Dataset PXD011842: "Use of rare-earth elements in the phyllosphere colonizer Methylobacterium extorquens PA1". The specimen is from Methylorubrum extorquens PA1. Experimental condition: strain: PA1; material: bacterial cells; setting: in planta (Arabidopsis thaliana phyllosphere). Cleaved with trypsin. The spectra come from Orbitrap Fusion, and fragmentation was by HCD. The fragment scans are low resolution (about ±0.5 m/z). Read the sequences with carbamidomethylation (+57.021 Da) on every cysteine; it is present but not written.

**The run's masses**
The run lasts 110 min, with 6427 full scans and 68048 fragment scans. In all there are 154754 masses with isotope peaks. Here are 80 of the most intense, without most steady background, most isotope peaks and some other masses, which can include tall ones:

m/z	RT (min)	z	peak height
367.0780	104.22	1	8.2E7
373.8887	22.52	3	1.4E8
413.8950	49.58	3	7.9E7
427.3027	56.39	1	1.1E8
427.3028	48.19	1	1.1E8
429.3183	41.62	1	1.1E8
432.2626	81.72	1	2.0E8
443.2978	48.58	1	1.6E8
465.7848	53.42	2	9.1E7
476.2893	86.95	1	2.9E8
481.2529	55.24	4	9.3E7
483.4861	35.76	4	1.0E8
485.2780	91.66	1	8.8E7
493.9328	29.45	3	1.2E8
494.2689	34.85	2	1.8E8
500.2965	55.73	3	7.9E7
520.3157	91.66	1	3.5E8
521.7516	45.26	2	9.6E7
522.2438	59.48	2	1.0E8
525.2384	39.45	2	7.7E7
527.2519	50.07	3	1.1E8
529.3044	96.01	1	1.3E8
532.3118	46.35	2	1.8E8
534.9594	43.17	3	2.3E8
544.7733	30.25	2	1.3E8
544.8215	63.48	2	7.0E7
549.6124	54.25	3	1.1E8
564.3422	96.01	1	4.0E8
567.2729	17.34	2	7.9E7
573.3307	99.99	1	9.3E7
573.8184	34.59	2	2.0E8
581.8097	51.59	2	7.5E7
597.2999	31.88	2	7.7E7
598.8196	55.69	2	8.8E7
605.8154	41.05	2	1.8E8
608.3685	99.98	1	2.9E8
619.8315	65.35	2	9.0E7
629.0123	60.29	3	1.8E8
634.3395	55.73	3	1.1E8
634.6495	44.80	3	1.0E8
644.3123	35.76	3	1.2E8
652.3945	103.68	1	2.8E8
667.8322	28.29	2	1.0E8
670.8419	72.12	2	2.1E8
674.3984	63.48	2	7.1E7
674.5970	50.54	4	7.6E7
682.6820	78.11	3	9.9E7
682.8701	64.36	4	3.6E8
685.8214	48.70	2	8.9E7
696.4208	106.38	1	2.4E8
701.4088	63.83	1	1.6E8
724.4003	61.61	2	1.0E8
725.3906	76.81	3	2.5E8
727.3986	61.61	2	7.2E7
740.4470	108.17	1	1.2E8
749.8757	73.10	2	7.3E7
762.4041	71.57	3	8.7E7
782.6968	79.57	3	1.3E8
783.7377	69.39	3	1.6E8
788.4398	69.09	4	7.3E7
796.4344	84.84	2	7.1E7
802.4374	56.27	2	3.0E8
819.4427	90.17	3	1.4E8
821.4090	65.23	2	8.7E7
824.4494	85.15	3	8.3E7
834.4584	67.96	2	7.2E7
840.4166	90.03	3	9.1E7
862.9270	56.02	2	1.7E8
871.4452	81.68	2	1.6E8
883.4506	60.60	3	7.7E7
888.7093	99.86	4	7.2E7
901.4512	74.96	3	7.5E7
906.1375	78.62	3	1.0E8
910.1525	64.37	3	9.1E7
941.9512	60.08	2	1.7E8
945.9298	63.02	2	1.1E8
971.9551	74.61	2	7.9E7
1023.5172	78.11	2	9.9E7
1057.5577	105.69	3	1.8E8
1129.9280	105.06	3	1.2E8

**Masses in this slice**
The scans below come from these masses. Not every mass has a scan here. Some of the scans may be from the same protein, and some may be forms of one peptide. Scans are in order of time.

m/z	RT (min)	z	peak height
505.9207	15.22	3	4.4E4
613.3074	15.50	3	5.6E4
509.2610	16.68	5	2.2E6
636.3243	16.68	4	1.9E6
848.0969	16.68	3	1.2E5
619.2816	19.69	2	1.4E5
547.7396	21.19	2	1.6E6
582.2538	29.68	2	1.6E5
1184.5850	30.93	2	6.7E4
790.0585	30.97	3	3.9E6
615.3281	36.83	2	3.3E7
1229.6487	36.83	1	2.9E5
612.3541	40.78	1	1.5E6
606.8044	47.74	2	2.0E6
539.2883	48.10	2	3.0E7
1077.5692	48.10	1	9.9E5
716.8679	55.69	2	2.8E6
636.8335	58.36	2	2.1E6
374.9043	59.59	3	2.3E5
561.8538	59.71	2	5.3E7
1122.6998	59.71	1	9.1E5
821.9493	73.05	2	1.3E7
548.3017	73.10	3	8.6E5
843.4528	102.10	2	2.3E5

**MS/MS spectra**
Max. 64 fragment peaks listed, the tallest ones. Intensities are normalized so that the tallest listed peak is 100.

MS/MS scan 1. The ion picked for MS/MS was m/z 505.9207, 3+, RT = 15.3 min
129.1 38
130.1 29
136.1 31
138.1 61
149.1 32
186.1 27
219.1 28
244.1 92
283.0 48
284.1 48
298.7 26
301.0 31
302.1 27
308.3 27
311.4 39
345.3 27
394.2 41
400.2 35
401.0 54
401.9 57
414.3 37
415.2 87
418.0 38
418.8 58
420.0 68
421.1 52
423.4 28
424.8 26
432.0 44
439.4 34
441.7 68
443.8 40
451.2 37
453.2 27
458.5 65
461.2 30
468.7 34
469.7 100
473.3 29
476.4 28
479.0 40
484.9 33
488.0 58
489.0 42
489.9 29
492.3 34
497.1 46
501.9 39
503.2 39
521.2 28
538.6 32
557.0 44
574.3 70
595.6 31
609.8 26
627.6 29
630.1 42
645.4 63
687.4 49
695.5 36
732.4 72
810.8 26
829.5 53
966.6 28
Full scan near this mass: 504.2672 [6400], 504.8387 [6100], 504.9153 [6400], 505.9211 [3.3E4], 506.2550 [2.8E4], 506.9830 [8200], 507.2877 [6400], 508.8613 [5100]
Proposed sequence: AM[Oxidation]GKPGEPSAAASTPK (99%)
From: Translation initiation factor 2 (TK0001_5588, A0A2N9AXV3, Methylorubrum extorquens)
Assigned peaks:
- 244.1: y2
- 415.2: y9^2+
- 732.4: y8
- 574.3: y6
- 645.4: y7
- 829.5: y9
- 687.4: b7
- 557.0: y12^2+
- 503.2: y5
- 129.1: y1-H2O
- 473.3: a5
- 219.1: b2
- 345.3: y3

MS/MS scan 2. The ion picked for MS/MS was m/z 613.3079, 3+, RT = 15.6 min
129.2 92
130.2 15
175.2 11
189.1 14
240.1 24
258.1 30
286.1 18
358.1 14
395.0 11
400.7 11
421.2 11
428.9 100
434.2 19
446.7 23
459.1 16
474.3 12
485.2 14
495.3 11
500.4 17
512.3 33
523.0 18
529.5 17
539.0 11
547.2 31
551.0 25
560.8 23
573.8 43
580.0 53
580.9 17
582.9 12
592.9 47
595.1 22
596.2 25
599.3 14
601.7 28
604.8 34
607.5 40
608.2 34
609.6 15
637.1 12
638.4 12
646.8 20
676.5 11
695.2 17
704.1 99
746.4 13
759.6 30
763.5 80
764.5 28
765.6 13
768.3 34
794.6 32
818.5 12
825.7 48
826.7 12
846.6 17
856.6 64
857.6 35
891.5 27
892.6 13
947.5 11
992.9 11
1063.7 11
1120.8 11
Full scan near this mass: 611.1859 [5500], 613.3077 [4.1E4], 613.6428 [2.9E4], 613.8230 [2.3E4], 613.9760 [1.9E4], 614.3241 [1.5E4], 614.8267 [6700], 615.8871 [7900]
Proposed sequence: TSDKGGTAGATKSELMQR (99%)
From: Uncharacterized protein (TK0001_0839, A0A2N9AJB9, Methylorubrum extorquens)
Assigned peaks:
- 704.1: y14^2+
- 763.5: y6
- 580.0: y17^3+
- 825.7: y16^2+
- 607.5: precursor-H2O^3+
- 768.3: b16^2+ or y15^2+
- 512.3: y15^3+
- 547.2: y4
- 764.5: y6 13C
- 891.5: y7
- 596.2: y11^2+
- 560.8: y10^2+
- 646.8: y12^2+ or b14^2+
- 434.2: y3
- 286.1: b3-H2O or y2-NH3
- 189.1: b2
- 746.4: y6-NH3
- 892.6: y7 13C
- 474.3: b11^2+
- 1063.7: y9
- 676.5: y5
- 1120.8: y10
- 175.2: y1
- 947.5: b11

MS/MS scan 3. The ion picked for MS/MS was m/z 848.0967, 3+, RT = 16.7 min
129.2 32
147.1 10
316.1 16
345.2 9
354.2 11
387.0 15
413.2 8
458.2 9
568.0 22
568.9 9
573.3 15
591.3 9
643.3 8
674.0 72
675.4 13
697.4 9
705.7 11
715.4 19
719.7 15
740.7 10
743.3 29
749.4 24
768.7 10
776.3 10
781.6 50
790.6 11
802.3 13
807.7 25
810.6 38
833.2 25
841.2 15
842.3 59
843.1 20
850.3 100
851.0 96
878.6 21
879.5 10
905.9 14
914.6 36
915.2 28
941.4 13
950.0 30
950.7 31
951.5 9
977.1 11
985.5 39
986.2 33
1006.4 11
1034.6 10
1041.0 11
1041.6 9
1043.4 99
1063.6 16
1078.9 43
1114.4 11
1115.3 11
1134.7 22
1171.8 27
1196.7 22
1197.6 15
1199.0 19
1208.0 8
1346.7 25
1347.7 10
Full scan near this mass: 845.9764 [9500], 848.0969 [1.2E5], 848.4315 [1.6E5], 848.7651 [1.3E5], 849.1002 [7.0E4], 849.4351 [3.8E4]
Proposed sequence: LSDAADAAKPGAKPDAGKESAGASASAK (99%)
From: Translation initiation factor 2 (TK0001_5588, A0A2N9AXV3, Methylorubrum extorquens)
Assigned peaks:
- 850.3: y19^2+
- 1043.4: y23^2+
- 674.0: y15^2+
- 842.3: precursor-H2O^3+
- 781.6: y26^3+
- 1078.9: y24^2+
- 985.5: y22^2+
- 810.6: y27^3+
- 914.6: y20^2+
- 129.2: y1-H2O
- 950.0: y21^2+
- 743.3: y25^3+
- 1171.8: y26^2+
- 833.2: b18^2+
- 1346.7: y15
- 749.4: y9
- 1196.7: b13
- 1134.7: y13
- 878.6: y10
- 1199.0: b27^2+
- 715.4: b8
- 316.1: b3
- 1063.6: y12
- 1197.6: b13 13C
- 573.3: b6
- 719.7: y24^3+
- 802.3: y18^2+
- 1041.0: b23^2+
- 1114.4: y25^2+
- 740.7: b16^2+
- 879.5: y10 13C
- 1347.7: y15 13C
- 147.1: y1
- 458.2: b5
- 697.4: b8-H2O
- 591.3: y7

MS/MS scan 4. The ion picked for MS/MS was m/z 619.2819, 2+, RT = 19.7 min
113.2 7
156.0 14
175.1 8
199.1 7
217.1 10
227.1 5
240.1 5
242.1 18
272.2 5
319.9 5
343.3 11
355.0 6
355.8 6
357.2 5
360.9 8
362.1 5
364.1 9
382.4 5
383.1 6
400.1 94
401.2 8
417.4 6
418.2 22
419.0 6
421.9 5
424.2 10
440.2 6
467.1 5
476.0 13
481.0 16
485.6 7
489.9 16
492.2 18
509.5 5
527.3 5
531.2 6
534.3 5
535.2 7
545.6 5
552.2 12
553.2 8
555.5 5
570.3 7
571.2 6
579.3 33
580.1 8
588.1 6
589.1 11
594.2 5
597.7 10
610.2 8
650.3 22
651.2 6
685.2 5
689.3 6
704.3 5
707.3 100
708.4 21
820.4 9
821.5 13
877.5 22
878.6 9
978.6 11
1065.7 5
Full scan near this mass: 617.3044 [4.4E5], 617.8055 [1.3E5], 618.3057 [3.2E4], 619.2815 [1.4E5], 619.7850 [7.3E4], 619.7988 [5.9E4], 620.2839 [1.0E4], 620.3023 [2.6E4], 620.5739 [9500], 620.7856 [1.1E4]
Proposed sequence: [Carbamyl]-SETGIGASGAHAH (90%)
From: Cation/acetate symporter ActP (KEC54_14490, A0AAX3W925, Methylorubrum extorquens)
Assigned peaks:
- 707.3: y8
- 400.1: b4-H2O
- 579.3: y6
- 418.2: b4
- 877.5: y10
- 650.3: y7
- 708.4: y8 13C
- 492.2: y5
- 242.1: b2-H2O
- 481.0: y11-H2O^2+
- 489.9: y11^2+
- 156.0: y1
- 343.3: b3-H2O
- 978.6: y11
- 820.4: y9
- 364.1: y3
- 878.6: y10 13C
- 360.9: b3
- 401.2: b4-H2O 13C
- 610.2: precursor-H2O^2+
- 570.3: b6-H2O
- 531.2: b5
- 689.3: y8-H2O
- 419.0: b4 13C
- 651.2: y7 13C
- 588.1: b6
- 227.1: y2

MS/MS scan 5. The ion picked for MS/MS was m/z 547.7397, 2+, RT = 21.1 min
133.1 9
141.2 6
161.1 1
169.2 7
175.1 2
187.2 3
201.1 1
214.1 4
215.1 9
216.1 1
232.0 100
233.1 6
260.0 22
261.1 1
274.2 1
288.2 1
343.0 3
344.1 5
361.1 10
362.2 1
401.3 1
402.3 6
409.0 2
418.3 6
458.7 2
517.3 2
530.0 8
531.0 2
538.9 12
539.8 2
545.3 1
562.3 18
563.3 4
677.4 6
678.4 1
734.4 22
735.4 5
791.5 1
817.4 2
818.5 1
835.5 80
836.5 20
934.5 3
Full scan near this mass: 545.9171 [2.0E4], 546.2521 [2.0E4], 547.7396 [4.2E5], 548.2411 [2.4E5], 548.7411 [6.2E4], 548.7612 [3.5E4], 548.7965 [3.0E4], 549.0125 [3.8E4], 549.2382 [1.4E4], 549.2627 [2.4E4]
Proposed sequence: MQATMGGGREG (90%)
From: DUF4142 domain-containing protein (TK0001_1768, A0A2N9AMJ2, Methylorubrum extorquens)
Assigned peaks:
- 232.0: a2
- 835.5: y9
- 734.4: b8
- 836.5: y9 13C
- 538.9: precursor-H2O^2+
- 361.1: y3
- 677.4: b7
- 418.3: y4
- 735.4: b8 13C
- 563.3: b5
- 187.2: y2-H2O
- 678.4: b7 13C
- 362.2: y3 13C
- 545.3: b5-H2O

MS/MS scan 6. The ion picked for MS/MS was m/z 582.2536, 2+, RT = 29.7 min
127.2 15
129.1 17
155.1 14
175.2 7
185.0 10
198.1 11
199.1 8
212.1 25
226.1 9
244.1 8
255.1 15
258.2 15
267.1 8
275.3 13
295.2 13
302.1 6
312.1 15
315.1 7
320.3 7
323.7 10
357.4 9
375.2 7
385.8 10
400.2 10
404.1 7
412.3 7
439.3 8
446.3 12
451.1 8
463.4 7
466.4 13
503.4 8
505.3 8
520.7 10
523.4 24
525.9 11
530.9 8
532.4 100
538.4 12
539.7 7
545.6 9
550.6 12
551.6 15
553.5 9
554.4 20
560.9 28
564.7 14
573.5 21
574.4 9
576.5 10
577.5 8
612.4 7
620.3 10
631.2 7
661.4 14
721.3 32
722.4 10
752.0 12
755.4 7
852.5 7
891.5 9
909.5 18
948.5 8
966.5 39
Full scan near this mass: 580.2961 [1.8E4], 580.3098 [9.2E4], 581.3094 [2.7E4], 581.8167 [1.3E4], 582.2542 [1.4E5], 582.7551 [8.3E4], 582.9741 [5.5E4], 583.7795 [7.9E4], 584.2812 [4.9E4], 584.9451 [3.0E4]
Proposed sequence: [Carbamyl]-GPGGMTTDEQK (85%); anything else (15%)
From: DUF4142 domain-containing protein (TK0001_1768, A0A2N9AMJ2, Methylorubrum extorquens)
Assigned peaks:
- 532.4: y10^2+
- 966.5: y9
- 721.3: y6
- 573.5: precursor-H2O^2+
- 909.5: y8
- 129.1: y1-H2O
- 255.1: b3
- 312.1: b4
- 258.2: y2-NH3
- 275.3: y2
- 198.1: b2
- 620.3: y5
- 722.4: y6 13C
- 852.5: y7
- 404.1: y3

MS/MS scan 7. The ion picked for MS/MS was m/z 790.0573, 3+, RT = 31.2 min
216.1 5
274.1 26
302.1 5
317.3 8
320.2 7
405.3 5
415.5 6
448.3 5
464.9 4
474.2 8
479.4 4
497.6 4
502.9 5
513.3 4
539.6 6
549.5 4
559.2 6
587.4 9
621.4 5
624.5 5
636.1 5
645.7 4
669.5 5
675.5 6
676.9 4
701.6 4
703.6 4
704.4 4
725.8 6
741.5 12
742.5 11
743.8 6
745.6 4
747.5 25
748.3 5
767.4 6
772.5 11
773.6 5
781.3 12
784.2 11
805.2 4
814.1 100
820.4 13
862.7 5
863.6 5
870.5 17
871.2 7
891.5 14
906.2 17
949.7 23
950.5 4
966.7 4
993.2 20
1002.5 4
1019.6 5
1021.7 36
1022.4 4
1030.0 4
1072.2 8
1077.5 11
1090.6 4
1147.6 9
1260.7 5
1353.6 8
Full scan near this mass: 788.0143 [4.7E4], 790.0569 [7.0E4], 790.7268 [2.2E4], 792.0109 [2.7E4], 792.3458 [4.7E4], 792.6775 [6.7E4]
Proposed sequence: AGPTGSSALPGSNAQGSSARPQDVR (90%)
From: a variant or close relative of Translation initiation factor 2 (TK0001_5588, A0A2N9AXV3, Methylorubrum extorquens)
Assigned peaks:
- 814.1: y16^2+
- 1021.7: y21^2+
- 274.1: y2
- 747.5: y23^3+
- 949.7: y19^2+
- 993.2: y20^2+
- 906.2: y18^2+
- 870.5: y17^2+
- 741.5: y23-H2O^3+
- 784.2: precursor-H2O^3+
- 1353.6: b16
- 1072.2: y22^2+
- 549.5: b13^2+

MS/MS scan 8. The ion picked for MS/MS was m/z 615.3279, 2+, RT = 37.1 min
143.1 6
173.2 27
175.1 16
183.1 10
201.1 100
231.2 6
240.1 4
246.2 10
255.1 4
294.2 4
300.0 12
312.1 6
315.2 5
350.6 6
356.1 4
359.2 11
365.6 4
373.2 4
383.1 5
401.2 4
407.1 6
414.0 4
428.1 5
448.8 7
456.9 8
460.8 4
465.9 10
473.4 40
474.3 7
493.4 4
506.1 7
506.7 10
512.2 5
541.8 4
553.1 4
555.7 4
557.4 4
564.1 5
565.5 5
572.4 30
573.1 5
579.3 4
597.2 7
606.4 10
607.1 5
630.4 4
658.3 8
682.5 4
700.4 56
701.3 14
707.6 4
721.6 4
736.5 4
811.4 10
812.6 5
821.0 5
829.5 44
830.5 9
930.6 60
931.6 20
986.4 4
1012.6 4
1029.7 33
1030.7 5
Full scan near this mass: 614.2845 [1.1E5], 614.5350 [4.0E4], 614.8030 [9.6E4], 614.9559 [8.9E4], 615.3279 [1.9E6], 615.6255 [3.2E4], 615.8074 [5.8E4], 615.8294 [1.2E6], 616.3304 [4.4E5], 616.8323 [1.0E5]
Proposed sequence: AEVTEQVNLAR (99%)
From: DUF4142 domain-containing protein (TK0001_1768, A0A2N9AMJ2, Methylorubrum extorquens)
Assigned peaks:
- 201.1: b2
- 930.6: y8
- 700.4: y6
- 829.5: y7
- 473.4: y4
- 1029.7: y9
- 572.4: y5
- 173.2: a2
- 931.6: y8 13C
- 175.1: y1
- 701.3: y6 13C
- 300.0: b3
- 359.2: y3
- 811.4: y7-H2O
- 606.4: precursor-H2O^2+
- 183.1: b2-H2O
- 246.2: y2
- 465.9: y8^2+
- 830.5: y7 13C
- 658.3: b6
- 474.3: y4 13C
- 383.1: b4-H2O
- 1030.7: y9 13C
- 512.2: b5-H2O
- 812.6: y7-H2O 13C
- 373.2: a4
- 401.2: b4
- 630.4: a6
- 1012.6: y9-NH3

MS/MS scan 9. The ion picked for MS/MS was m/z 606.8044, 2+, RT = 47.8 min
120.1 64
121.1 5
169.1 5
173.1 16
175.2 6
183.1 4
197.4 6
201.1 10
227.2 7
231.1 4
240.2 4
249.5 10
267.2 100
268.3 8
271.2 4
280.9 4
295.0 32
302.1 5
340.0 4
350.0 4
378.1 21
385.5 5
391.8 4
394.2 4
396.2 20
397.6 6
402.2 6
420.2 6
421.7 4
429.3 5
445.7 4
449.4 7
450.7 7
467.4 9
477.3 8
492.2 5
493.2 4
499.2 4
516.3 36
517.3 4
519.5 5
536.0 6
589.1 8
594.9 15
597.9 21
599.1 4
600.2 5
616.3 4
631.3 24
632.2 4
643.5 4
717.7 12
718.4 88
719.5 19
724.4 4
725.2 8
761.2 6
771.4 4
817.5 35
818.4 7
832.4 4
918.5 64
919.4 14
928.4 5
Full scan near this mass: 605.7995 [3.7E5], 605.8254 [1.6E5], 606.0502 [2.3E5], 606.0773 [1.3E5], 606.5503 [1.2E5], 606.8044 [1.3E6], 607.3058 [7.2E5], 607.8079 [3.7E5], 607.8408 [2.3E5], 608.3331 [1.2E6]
Proposed sequence: FFTVSDAQAAR (99%)
From: Cation/acetate symporter ActP (KEC54_14490, A0AAX3W925, Methylorubrum extorquens)
Assigned peaks:
- 267.2: a2
- 718.4: y7
- 918.5: y9
- 516.3: y5
- 817.5: y8
- 295.0: b2
- 631.3: y6
- 597.9: precursor-H2O^2+
- 378.1: b3-H2O
- 396.2: b3
- 719.5: y7 13C
- 919.4: y9 13C
- 467.4: a4
- 477.3: b4-H2O
- 818.4: y8 13C
- 175.2: y1
- 517.3: y5 13C
- 632.2: y6 13C

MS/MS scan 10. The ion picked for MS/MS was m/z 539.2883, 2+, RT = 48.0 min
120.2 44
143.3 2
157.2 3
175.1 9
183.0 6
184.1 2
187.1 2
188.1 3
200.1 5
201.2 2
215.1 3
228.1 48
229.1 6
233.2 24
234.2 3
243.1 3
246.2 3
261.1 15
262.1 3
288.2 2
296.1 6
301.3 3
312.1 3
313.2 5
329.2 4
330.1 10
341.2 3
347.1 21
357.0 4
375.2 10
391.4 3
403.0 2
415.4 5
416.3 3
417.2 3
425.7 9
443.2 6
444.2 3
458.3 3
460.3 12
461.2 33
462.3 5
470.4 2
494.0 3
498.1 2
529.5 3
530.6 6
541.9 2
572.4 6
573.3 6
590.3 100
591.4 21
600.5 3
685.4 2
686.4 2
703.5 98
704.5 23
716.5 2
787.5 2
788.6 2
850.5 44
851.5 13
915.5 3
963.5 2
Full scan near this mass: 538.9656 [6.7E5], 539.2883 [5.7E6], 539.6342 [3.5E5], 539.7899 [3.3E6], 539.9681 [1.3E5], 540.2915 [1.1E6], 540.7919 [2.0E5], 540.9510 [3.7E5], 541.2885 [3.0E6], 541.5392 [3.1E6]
Proposed sequence: GGLFLENTAR (99%)
From: DUF4142 domain-containing protein (TK0001_1768, A0A2N9AMJ2, Methylorubrum extorquens)
Assigned peaks:
- 590.3: y5
- 703.5: y6
- 228.1: b3
- 850.5: y7
- 120.2: F immonium
- 461.2: y4
- 704.5: y6 13C
- 347.1: y3
- 591.4: y5 13C
- 851.5: y7 13C
- 460.3: a5
- 375.2: b4
- 330.1: y3-NH3
- 425.7: y7^2+
- 175.1: y1
- 443.2: y4-H2O
- 200.1: a3
- 462.3: y4 13C
- 329.2: y3-H2O
- 246.2: y2
- 470.4: b5-H2O
- 685.4: y6-H2O
- 963.5: y8

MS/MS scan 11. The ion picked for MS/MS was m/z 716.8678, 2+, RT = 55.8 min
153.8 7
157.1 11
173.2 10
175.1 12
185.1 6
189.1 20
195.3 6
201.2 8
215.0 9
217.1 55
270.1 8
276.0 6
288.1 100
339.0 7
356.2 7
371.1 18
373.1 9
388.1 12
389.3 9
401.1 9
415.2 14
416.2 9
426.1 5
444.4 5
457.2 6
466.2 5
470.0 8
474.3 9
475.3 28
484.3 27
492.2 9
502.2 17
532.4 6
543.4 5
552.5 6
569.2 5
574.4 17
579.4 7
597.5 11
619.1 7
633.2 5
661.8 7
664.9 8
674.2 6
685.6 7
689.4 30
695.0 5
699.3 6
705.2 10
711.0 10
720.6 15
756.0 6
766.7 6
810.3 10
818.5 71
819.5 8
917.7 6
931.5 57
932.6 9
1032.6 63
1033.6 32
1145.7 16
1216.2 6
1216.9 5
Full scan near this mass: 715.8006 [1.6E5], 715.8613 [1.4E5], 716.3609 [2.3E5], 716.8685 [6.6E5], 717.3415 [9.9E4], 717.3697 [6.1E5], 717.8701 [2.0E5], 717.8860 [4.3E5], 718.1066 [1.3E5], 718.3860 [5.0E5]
Proposed sequence: SEAITIEDVSGGVR (99%)
From: Enoyl-CoA hydratase/isomerase family protein (KEC54_20365, A0AAX3WB67, Methylorubrum extorquens)
Assigned peaks:
- 288.1: b3
- 818.5: y8
- 1032.6: y10
- 931.5: y9
- 217.1: b2
- 1033.6: y10 13C
- 689.4: y7
- 475.3: y5
- 484.3: b5-H2O
- 189.1: a2
- 371.1: y4-NH3
- 574.4: y6
- 502.2: b5
- 1145.7: y11
- 388.1: y4
- 175.1: y1
- 157.1: y1-H2O
- 932.6: y9 13C
- 401.1: b4
- 474.3: a5
- 270.1: b3-H2O
- 819.5: y8 13C
- 466.2: y9^2+

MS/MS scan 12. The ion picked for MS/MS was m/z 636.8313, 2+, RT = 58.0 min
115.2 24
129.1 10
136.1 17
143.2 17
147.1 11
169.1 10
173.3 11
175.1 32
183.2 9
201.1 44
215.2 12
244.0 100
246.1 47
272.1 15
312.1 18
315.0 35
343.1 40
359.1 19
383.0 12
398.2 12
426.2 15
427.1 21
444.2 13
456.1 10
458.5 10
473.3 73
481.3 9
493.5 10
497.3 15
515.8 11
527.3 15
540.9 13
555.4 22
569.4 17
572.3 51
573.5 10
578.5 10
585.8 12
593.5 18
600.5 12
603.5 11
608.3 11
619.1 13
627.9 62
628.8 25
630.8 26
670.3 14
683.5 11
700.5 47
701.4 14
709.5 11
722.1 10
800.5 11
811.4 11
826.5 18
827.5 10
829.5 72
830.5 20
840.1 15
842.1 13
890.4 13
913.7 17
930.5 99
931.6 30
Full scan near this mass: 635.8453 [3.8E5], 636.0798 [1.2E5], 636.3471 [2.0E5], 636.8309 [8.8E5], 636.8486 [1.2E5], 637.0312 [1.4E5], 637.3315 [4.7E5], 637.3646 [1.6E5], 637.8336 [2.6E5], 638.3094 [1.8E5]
Against scan 8, the neutral mass is about 43.01 Da heavier. Recurring here: that scan's y1, y2, y4, y5, y6, y7 and y8. Shifted by that mass: scan 8's b2 to 244.0, b3 to 343.1, b4 to 444.2.
Proposed sequence: [Carbamyl]-AEVTEQVNLAR (90%)
From: DUF4142 domain-containing protein (TK0001_1768, A0A2N9AMJ2, Methylorubrum extorquens)
Assigned peaks:
- 244.0: b2
- 930.5: y8
- 473.3: y4
- 829.5: y7
- 627.9: precursor-H2O^2+
- 572.3: y5
- 246.1: y2
- 700.5: y6
- 343.1: b3
- 175.1: y1
- 931.6: y8 13C
- 115.2: b1
- 830.5: y7 13C
- 426.2: b4-H2O
- 444.2: b4
- 811.4: y7-H2O
- 800.5: b7
- 573.5: y5 13C

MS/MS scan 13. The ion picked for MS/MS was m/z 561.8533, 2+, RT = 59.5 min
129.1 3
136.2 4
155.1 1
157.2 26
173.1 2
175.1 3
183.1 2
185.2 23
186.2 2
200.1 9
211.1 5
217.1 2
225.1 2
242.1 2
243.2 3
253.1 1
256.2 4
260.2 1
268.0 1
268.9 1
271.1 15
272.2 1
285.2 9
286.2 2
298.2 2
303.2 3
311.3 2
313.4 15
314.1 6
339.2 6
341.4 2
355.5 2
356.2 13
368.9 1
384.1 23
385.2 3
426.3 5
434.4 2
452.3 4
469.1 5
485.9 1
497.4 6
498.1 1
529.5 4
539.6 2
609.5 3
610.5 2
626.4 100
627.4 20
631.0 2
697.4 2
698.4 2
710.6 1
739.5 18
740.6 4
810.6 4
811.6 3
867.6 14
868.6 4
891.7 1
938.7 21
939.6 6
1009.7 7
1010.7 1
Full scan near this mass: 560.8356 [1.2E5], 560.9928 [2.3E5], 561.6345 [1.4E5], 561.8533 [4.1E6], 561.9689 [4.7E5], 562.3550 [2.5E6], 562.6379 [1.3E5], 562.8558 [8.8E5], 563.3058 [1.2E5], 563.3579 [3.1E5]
Proposed sequence: IAAGAIPLIQR (99%)
From: DUF4142 domain-containing protein (TK0001_1768, A0A2N9AMJ2, Methylorubrum extorquens)
Assigned peaks:
- 626.4: y5
- 157.2: a2 or y1-H2O
- 185.2: b2
- 384.1: b5
- 938.7: y9
- 627.4: y5 13C
- 739.5: y6
- 313.4: b4
- 867.6: y8
- 356.2: a5
- 285.2: a4 or y2-H2O
- 1009.7: y10
- 939.6: y9 13C
- 497.4: b6
- 529.5: y4
- 810.6: y7
- 256.2: b3
- 868.6: y8 13C
- 740.6: y6 13C
- 175.1: y1
- 609.5: y5-NH3
- 303.2: y2
- 385.2: b5 13C
- 1010.7: y10 13C

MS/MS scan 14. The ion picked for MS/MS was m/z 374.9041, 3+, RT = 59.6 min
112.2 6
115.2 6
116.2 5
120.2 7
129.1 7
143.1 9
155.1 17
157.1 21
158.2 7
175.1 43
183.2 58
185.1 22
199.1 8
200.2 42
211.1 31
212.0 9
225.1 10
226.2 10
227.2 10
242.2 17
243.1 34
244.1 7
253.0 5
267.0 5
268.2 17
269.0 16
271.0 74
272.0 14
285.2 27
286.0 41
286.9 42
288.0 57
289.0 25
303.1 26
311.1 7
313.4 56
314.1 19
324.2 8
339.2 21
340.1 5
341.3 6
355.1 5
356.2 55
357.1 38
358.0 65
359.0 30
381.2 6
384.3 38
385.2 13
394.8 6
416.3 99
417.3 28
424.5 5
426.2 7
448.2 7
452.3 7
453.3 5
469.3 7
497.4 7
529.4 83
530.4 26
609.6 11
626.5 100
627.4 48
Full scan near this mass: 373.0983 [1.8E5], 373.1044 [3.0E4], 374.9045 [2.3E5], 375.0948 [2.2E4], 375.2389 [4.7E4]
The same neutral mass as scan 13, at another charge and at about the same time. Recurring here: scan 13's b2, b5, b6, y1, y2, y4 and y5.
Proposed sequence: IAAGAIPLIQR (99%)
From: DUF4142 domain-containing protein (TK0001_1768, A0A2N9AMJ2, Methylorubrum extorquens)
Assigned peaks:
- 626.5: y5
- 416.3: y3
- 529.4: y4
- 627.4: y5 13C
- 175.1: y1
- 384.3: b5
- 417.3: y3 13C
- 285.2: y2-H2O or a4
- 530.4: y4 13C
- 303.1: y2
- 185.1: b2
- 157.1: a2 or y1-H2O
- 314.1: y5^2+
- 385.2: b5 13C
- 497.4: b6

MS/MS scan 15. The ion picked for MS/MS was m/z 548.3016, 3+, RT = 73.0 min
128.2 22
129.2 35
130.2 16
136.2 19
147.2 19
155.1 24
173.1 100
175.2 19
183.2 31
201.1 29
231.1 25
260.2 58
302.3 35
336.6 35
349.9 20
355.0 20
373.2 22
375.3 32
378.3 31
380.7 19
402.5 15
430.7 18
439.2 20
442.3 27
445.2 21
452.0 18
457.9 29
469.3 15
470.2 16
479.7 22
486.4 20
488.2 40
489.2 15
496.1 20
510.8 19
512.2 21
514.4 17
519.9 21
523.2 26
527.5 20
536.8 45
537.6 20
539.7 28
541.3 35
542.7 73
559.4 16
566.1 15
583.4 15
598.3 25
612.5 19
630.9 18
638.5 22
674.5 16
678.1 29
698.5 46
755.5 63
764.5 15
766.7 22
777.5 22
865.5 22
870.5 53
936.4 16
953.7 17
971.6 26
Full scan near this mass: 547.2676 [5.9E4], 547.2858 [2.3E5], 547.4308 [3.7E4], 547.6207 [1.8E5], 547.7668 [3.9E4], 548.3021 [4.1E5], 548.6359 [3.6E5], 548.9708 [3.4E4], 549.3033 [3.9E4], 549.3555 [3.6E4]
Proposed sequence: VTEAASLTDGPILDLK (99%)
From: Translation initiation factor 2 (TK0001_5588, A0A2N9AXV3, Methylorubrum extorquens)
Assigned peaks:
- 173.1: a2
- 755.5: y7
- 260.2: y2
- 870.5: y8
- 698.5: y6
- 488.2: y4
- 302.3: a3
- 129.2: y1-H2O
- 375.3: y3
- 378.3: y7^2+ or b8-H2O^2+
- 201.1: b2
- 971.6: y9
- 373.2: a4
- 349.9: y6^2+
- 486.4: y9^2+
- 147.2: y1
- 559.4: b6
- 489.2: y4 13C
- 583.4: y5-H2O

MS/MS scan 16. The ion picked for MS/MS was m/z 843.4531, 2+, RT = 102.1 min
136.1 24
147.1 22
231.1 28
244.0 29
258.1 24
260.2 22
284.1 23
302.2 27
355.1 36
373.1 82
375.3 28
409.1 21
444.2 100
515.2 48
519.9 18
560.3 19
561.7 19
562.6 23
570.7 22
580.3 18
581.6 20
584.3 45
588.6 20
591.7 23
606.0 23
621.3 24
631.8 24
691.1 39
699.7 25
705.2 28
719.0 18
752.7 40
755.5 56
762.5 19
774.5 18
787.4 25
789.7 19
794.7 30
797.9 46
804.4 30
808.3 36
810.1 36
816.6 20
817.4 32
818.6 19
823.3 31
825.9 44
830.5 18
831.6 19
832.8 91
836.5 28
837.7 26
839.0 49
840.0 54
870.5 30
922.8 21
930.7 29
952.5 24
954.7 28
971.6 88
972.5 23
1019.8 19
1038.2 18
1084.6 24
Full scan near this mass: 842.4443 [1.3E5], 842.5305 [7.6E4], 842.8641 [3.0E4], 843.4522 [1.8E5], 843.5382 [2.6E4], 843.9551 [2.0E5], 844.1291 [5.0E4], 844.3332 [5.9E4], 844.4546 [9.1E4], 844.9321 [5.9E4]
Compared with scan 15, the neutral mass is about 43.01 Da heavier. Shared peaks include scan 15's y1, y2, y3, y7, y8 and y9. Shifted by that mass: that scan's b2 to 244.0.
Proposed sequence: [Carbamyl]-VTEAASLTDGPILDLK (90%)
From: Translation initiation factor 2 (TK0001_5588, A0A2N9AXV3, Methylorubrum extorquens)
Assigned peaks:
- 444.2: b4
- 971.6: y9
- 373.1: b3
- 755.5: y7
- 515.2: b5
- 584.3: b6-H2O or y5-NH3
- 355.1: b3-H2O
- 870.5: y8
- 244.0: b2
- 375.3: y3
- 1084.6: y10
- 972.5: y9 13C
- 147.1: y1
- 260.2: y2

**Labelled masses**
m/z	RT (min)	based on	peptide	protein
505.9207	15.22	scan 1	AM[Oxidation]GKPGEPSAAASTPK	Translation initiation factor 2 (A0A2N9AXV3)
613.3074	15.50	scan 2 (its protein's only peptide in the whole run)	TSDKGGTAGATKSELMQR	Uncharacterized protein (A0A2N9AJB9) (rests on one peptide)
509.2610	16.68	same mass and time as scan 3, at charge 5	LSDAADAAKPGAKPDAGKESAGASASAK	Translation initiation factor 2 (A0A2N9AXV3)
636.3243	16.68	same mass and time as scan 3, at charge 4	LSDAADAAKPGAKPDAGKESAGASASAK	Translation initiation factor 2 (A0A2N9AXV3)
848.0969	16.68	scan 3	LSDAADAAKPGAKPDAGKESAGASASAK	Translation initiation factor 2 (A0A2N9AXV3)
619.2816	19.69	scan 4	[Carbamyl]-SETGIGASGAHAH	Cation/acetate symporter ActP (A0AAX3W925)
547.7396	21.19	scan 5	MQATMGGGREG	DUF4142 domain-containing protein (A0A2N9AMJ2)
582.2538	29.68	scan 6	[Carbamyl]-GPGGMTTDEQK	DUF4142 domain-containing protein (A0A2N9AMJ2)
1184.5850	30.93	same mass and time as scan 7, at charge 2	AGPTGSSALPGSNAQGSSARPQDVR	a variant or close relative of Translation initiation factor 2 (A0A2N9AXV3)
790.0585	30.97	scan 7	AGPTGSSALPGSNAQGSSARPQDVR	a variant or close relative of Translation initiation factor 2 (A0A2N9AXV3)
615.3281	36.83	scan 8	AEVTEQVNLAR	DUF4142 domain-containing protein (A0A2N9AMJ2)
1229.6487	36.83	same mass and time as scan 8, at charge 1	AEVTEQVNLAR	DUF4142 domain-containing protein (A0A2N9AMJ2)
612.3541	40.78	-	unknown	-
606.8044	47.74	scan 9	FFTVSDAQAAR	Cation/acetate symporter ActP (A0AAX3W925)
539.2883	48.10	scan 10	GGLFLENTAR	DUF4142 domain-containing protein (A0A2N9AMJ2)
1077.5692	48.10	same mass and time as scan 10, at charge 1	GGLFLENTAR	DUF4142 domain-containing protein (A0A2N9AMJ2)
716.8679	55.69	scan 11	SEAITIEDVSGGVR	Enoyl-CoA hydratase/isomerase family protein (A0AAX3WB67)
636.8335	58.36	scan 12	[Carbamyl]-AEVTEQVNLAR	DUF4142 domain-containing protein (A0A2N9AMJ2)
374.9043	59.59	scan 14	IAAGAIPLIQR	DUF4142 domain-containing protein (A0A2N9AMJ2)
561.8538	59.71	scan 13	IAAGAIPLIQR	DUF4142 domain-containing protein (A0A2N9AMJ2)
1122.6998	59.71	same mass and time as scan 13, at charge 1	IAAGAIPLIQR	DUF4142 domain-containing protein (A0A2N9AMJ2)
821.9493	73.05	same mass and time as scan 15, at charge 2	VTEAASLTDGPILDLK	Translation initiation factor 2 (A0A2N9AXV3)
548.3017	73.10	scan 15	VTEAASLTDGPILDLK	Translation initiation factor 2 (A0A2N9AXV3)
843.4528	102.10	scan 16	[Carbamyl]-VTEAASLTDGPILDLK	Translation initiation factor 2 (A0A2N9AXV3)

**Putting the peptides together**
- Scans 1, 3, 7, 15 and 16: 4 peptides of Translation initiation factor 2 (TK0001_5588, A0A2N9AXV3, Methylorubrum extorquens) or of its close relatives.
- Scans 4 and 9: 2 peptides of Cation/acetate symporter ActP (KEC54_14490, A0AAX3W925, Methylorubrum extorquens). These scans cover residues 287-297 and 549-561 of its 561 residues.
- Scans 5, 6, 8, 10, 12, 13 and 14: 5 peptides of DUF4142 domain-containing protein (TK0001_1768, A0A2N9AMJ2, Methylorubrum extorquens). These scans cover residues 45-54, 71-81, 137-147, 197-207 and 215-225 of its 225 residues.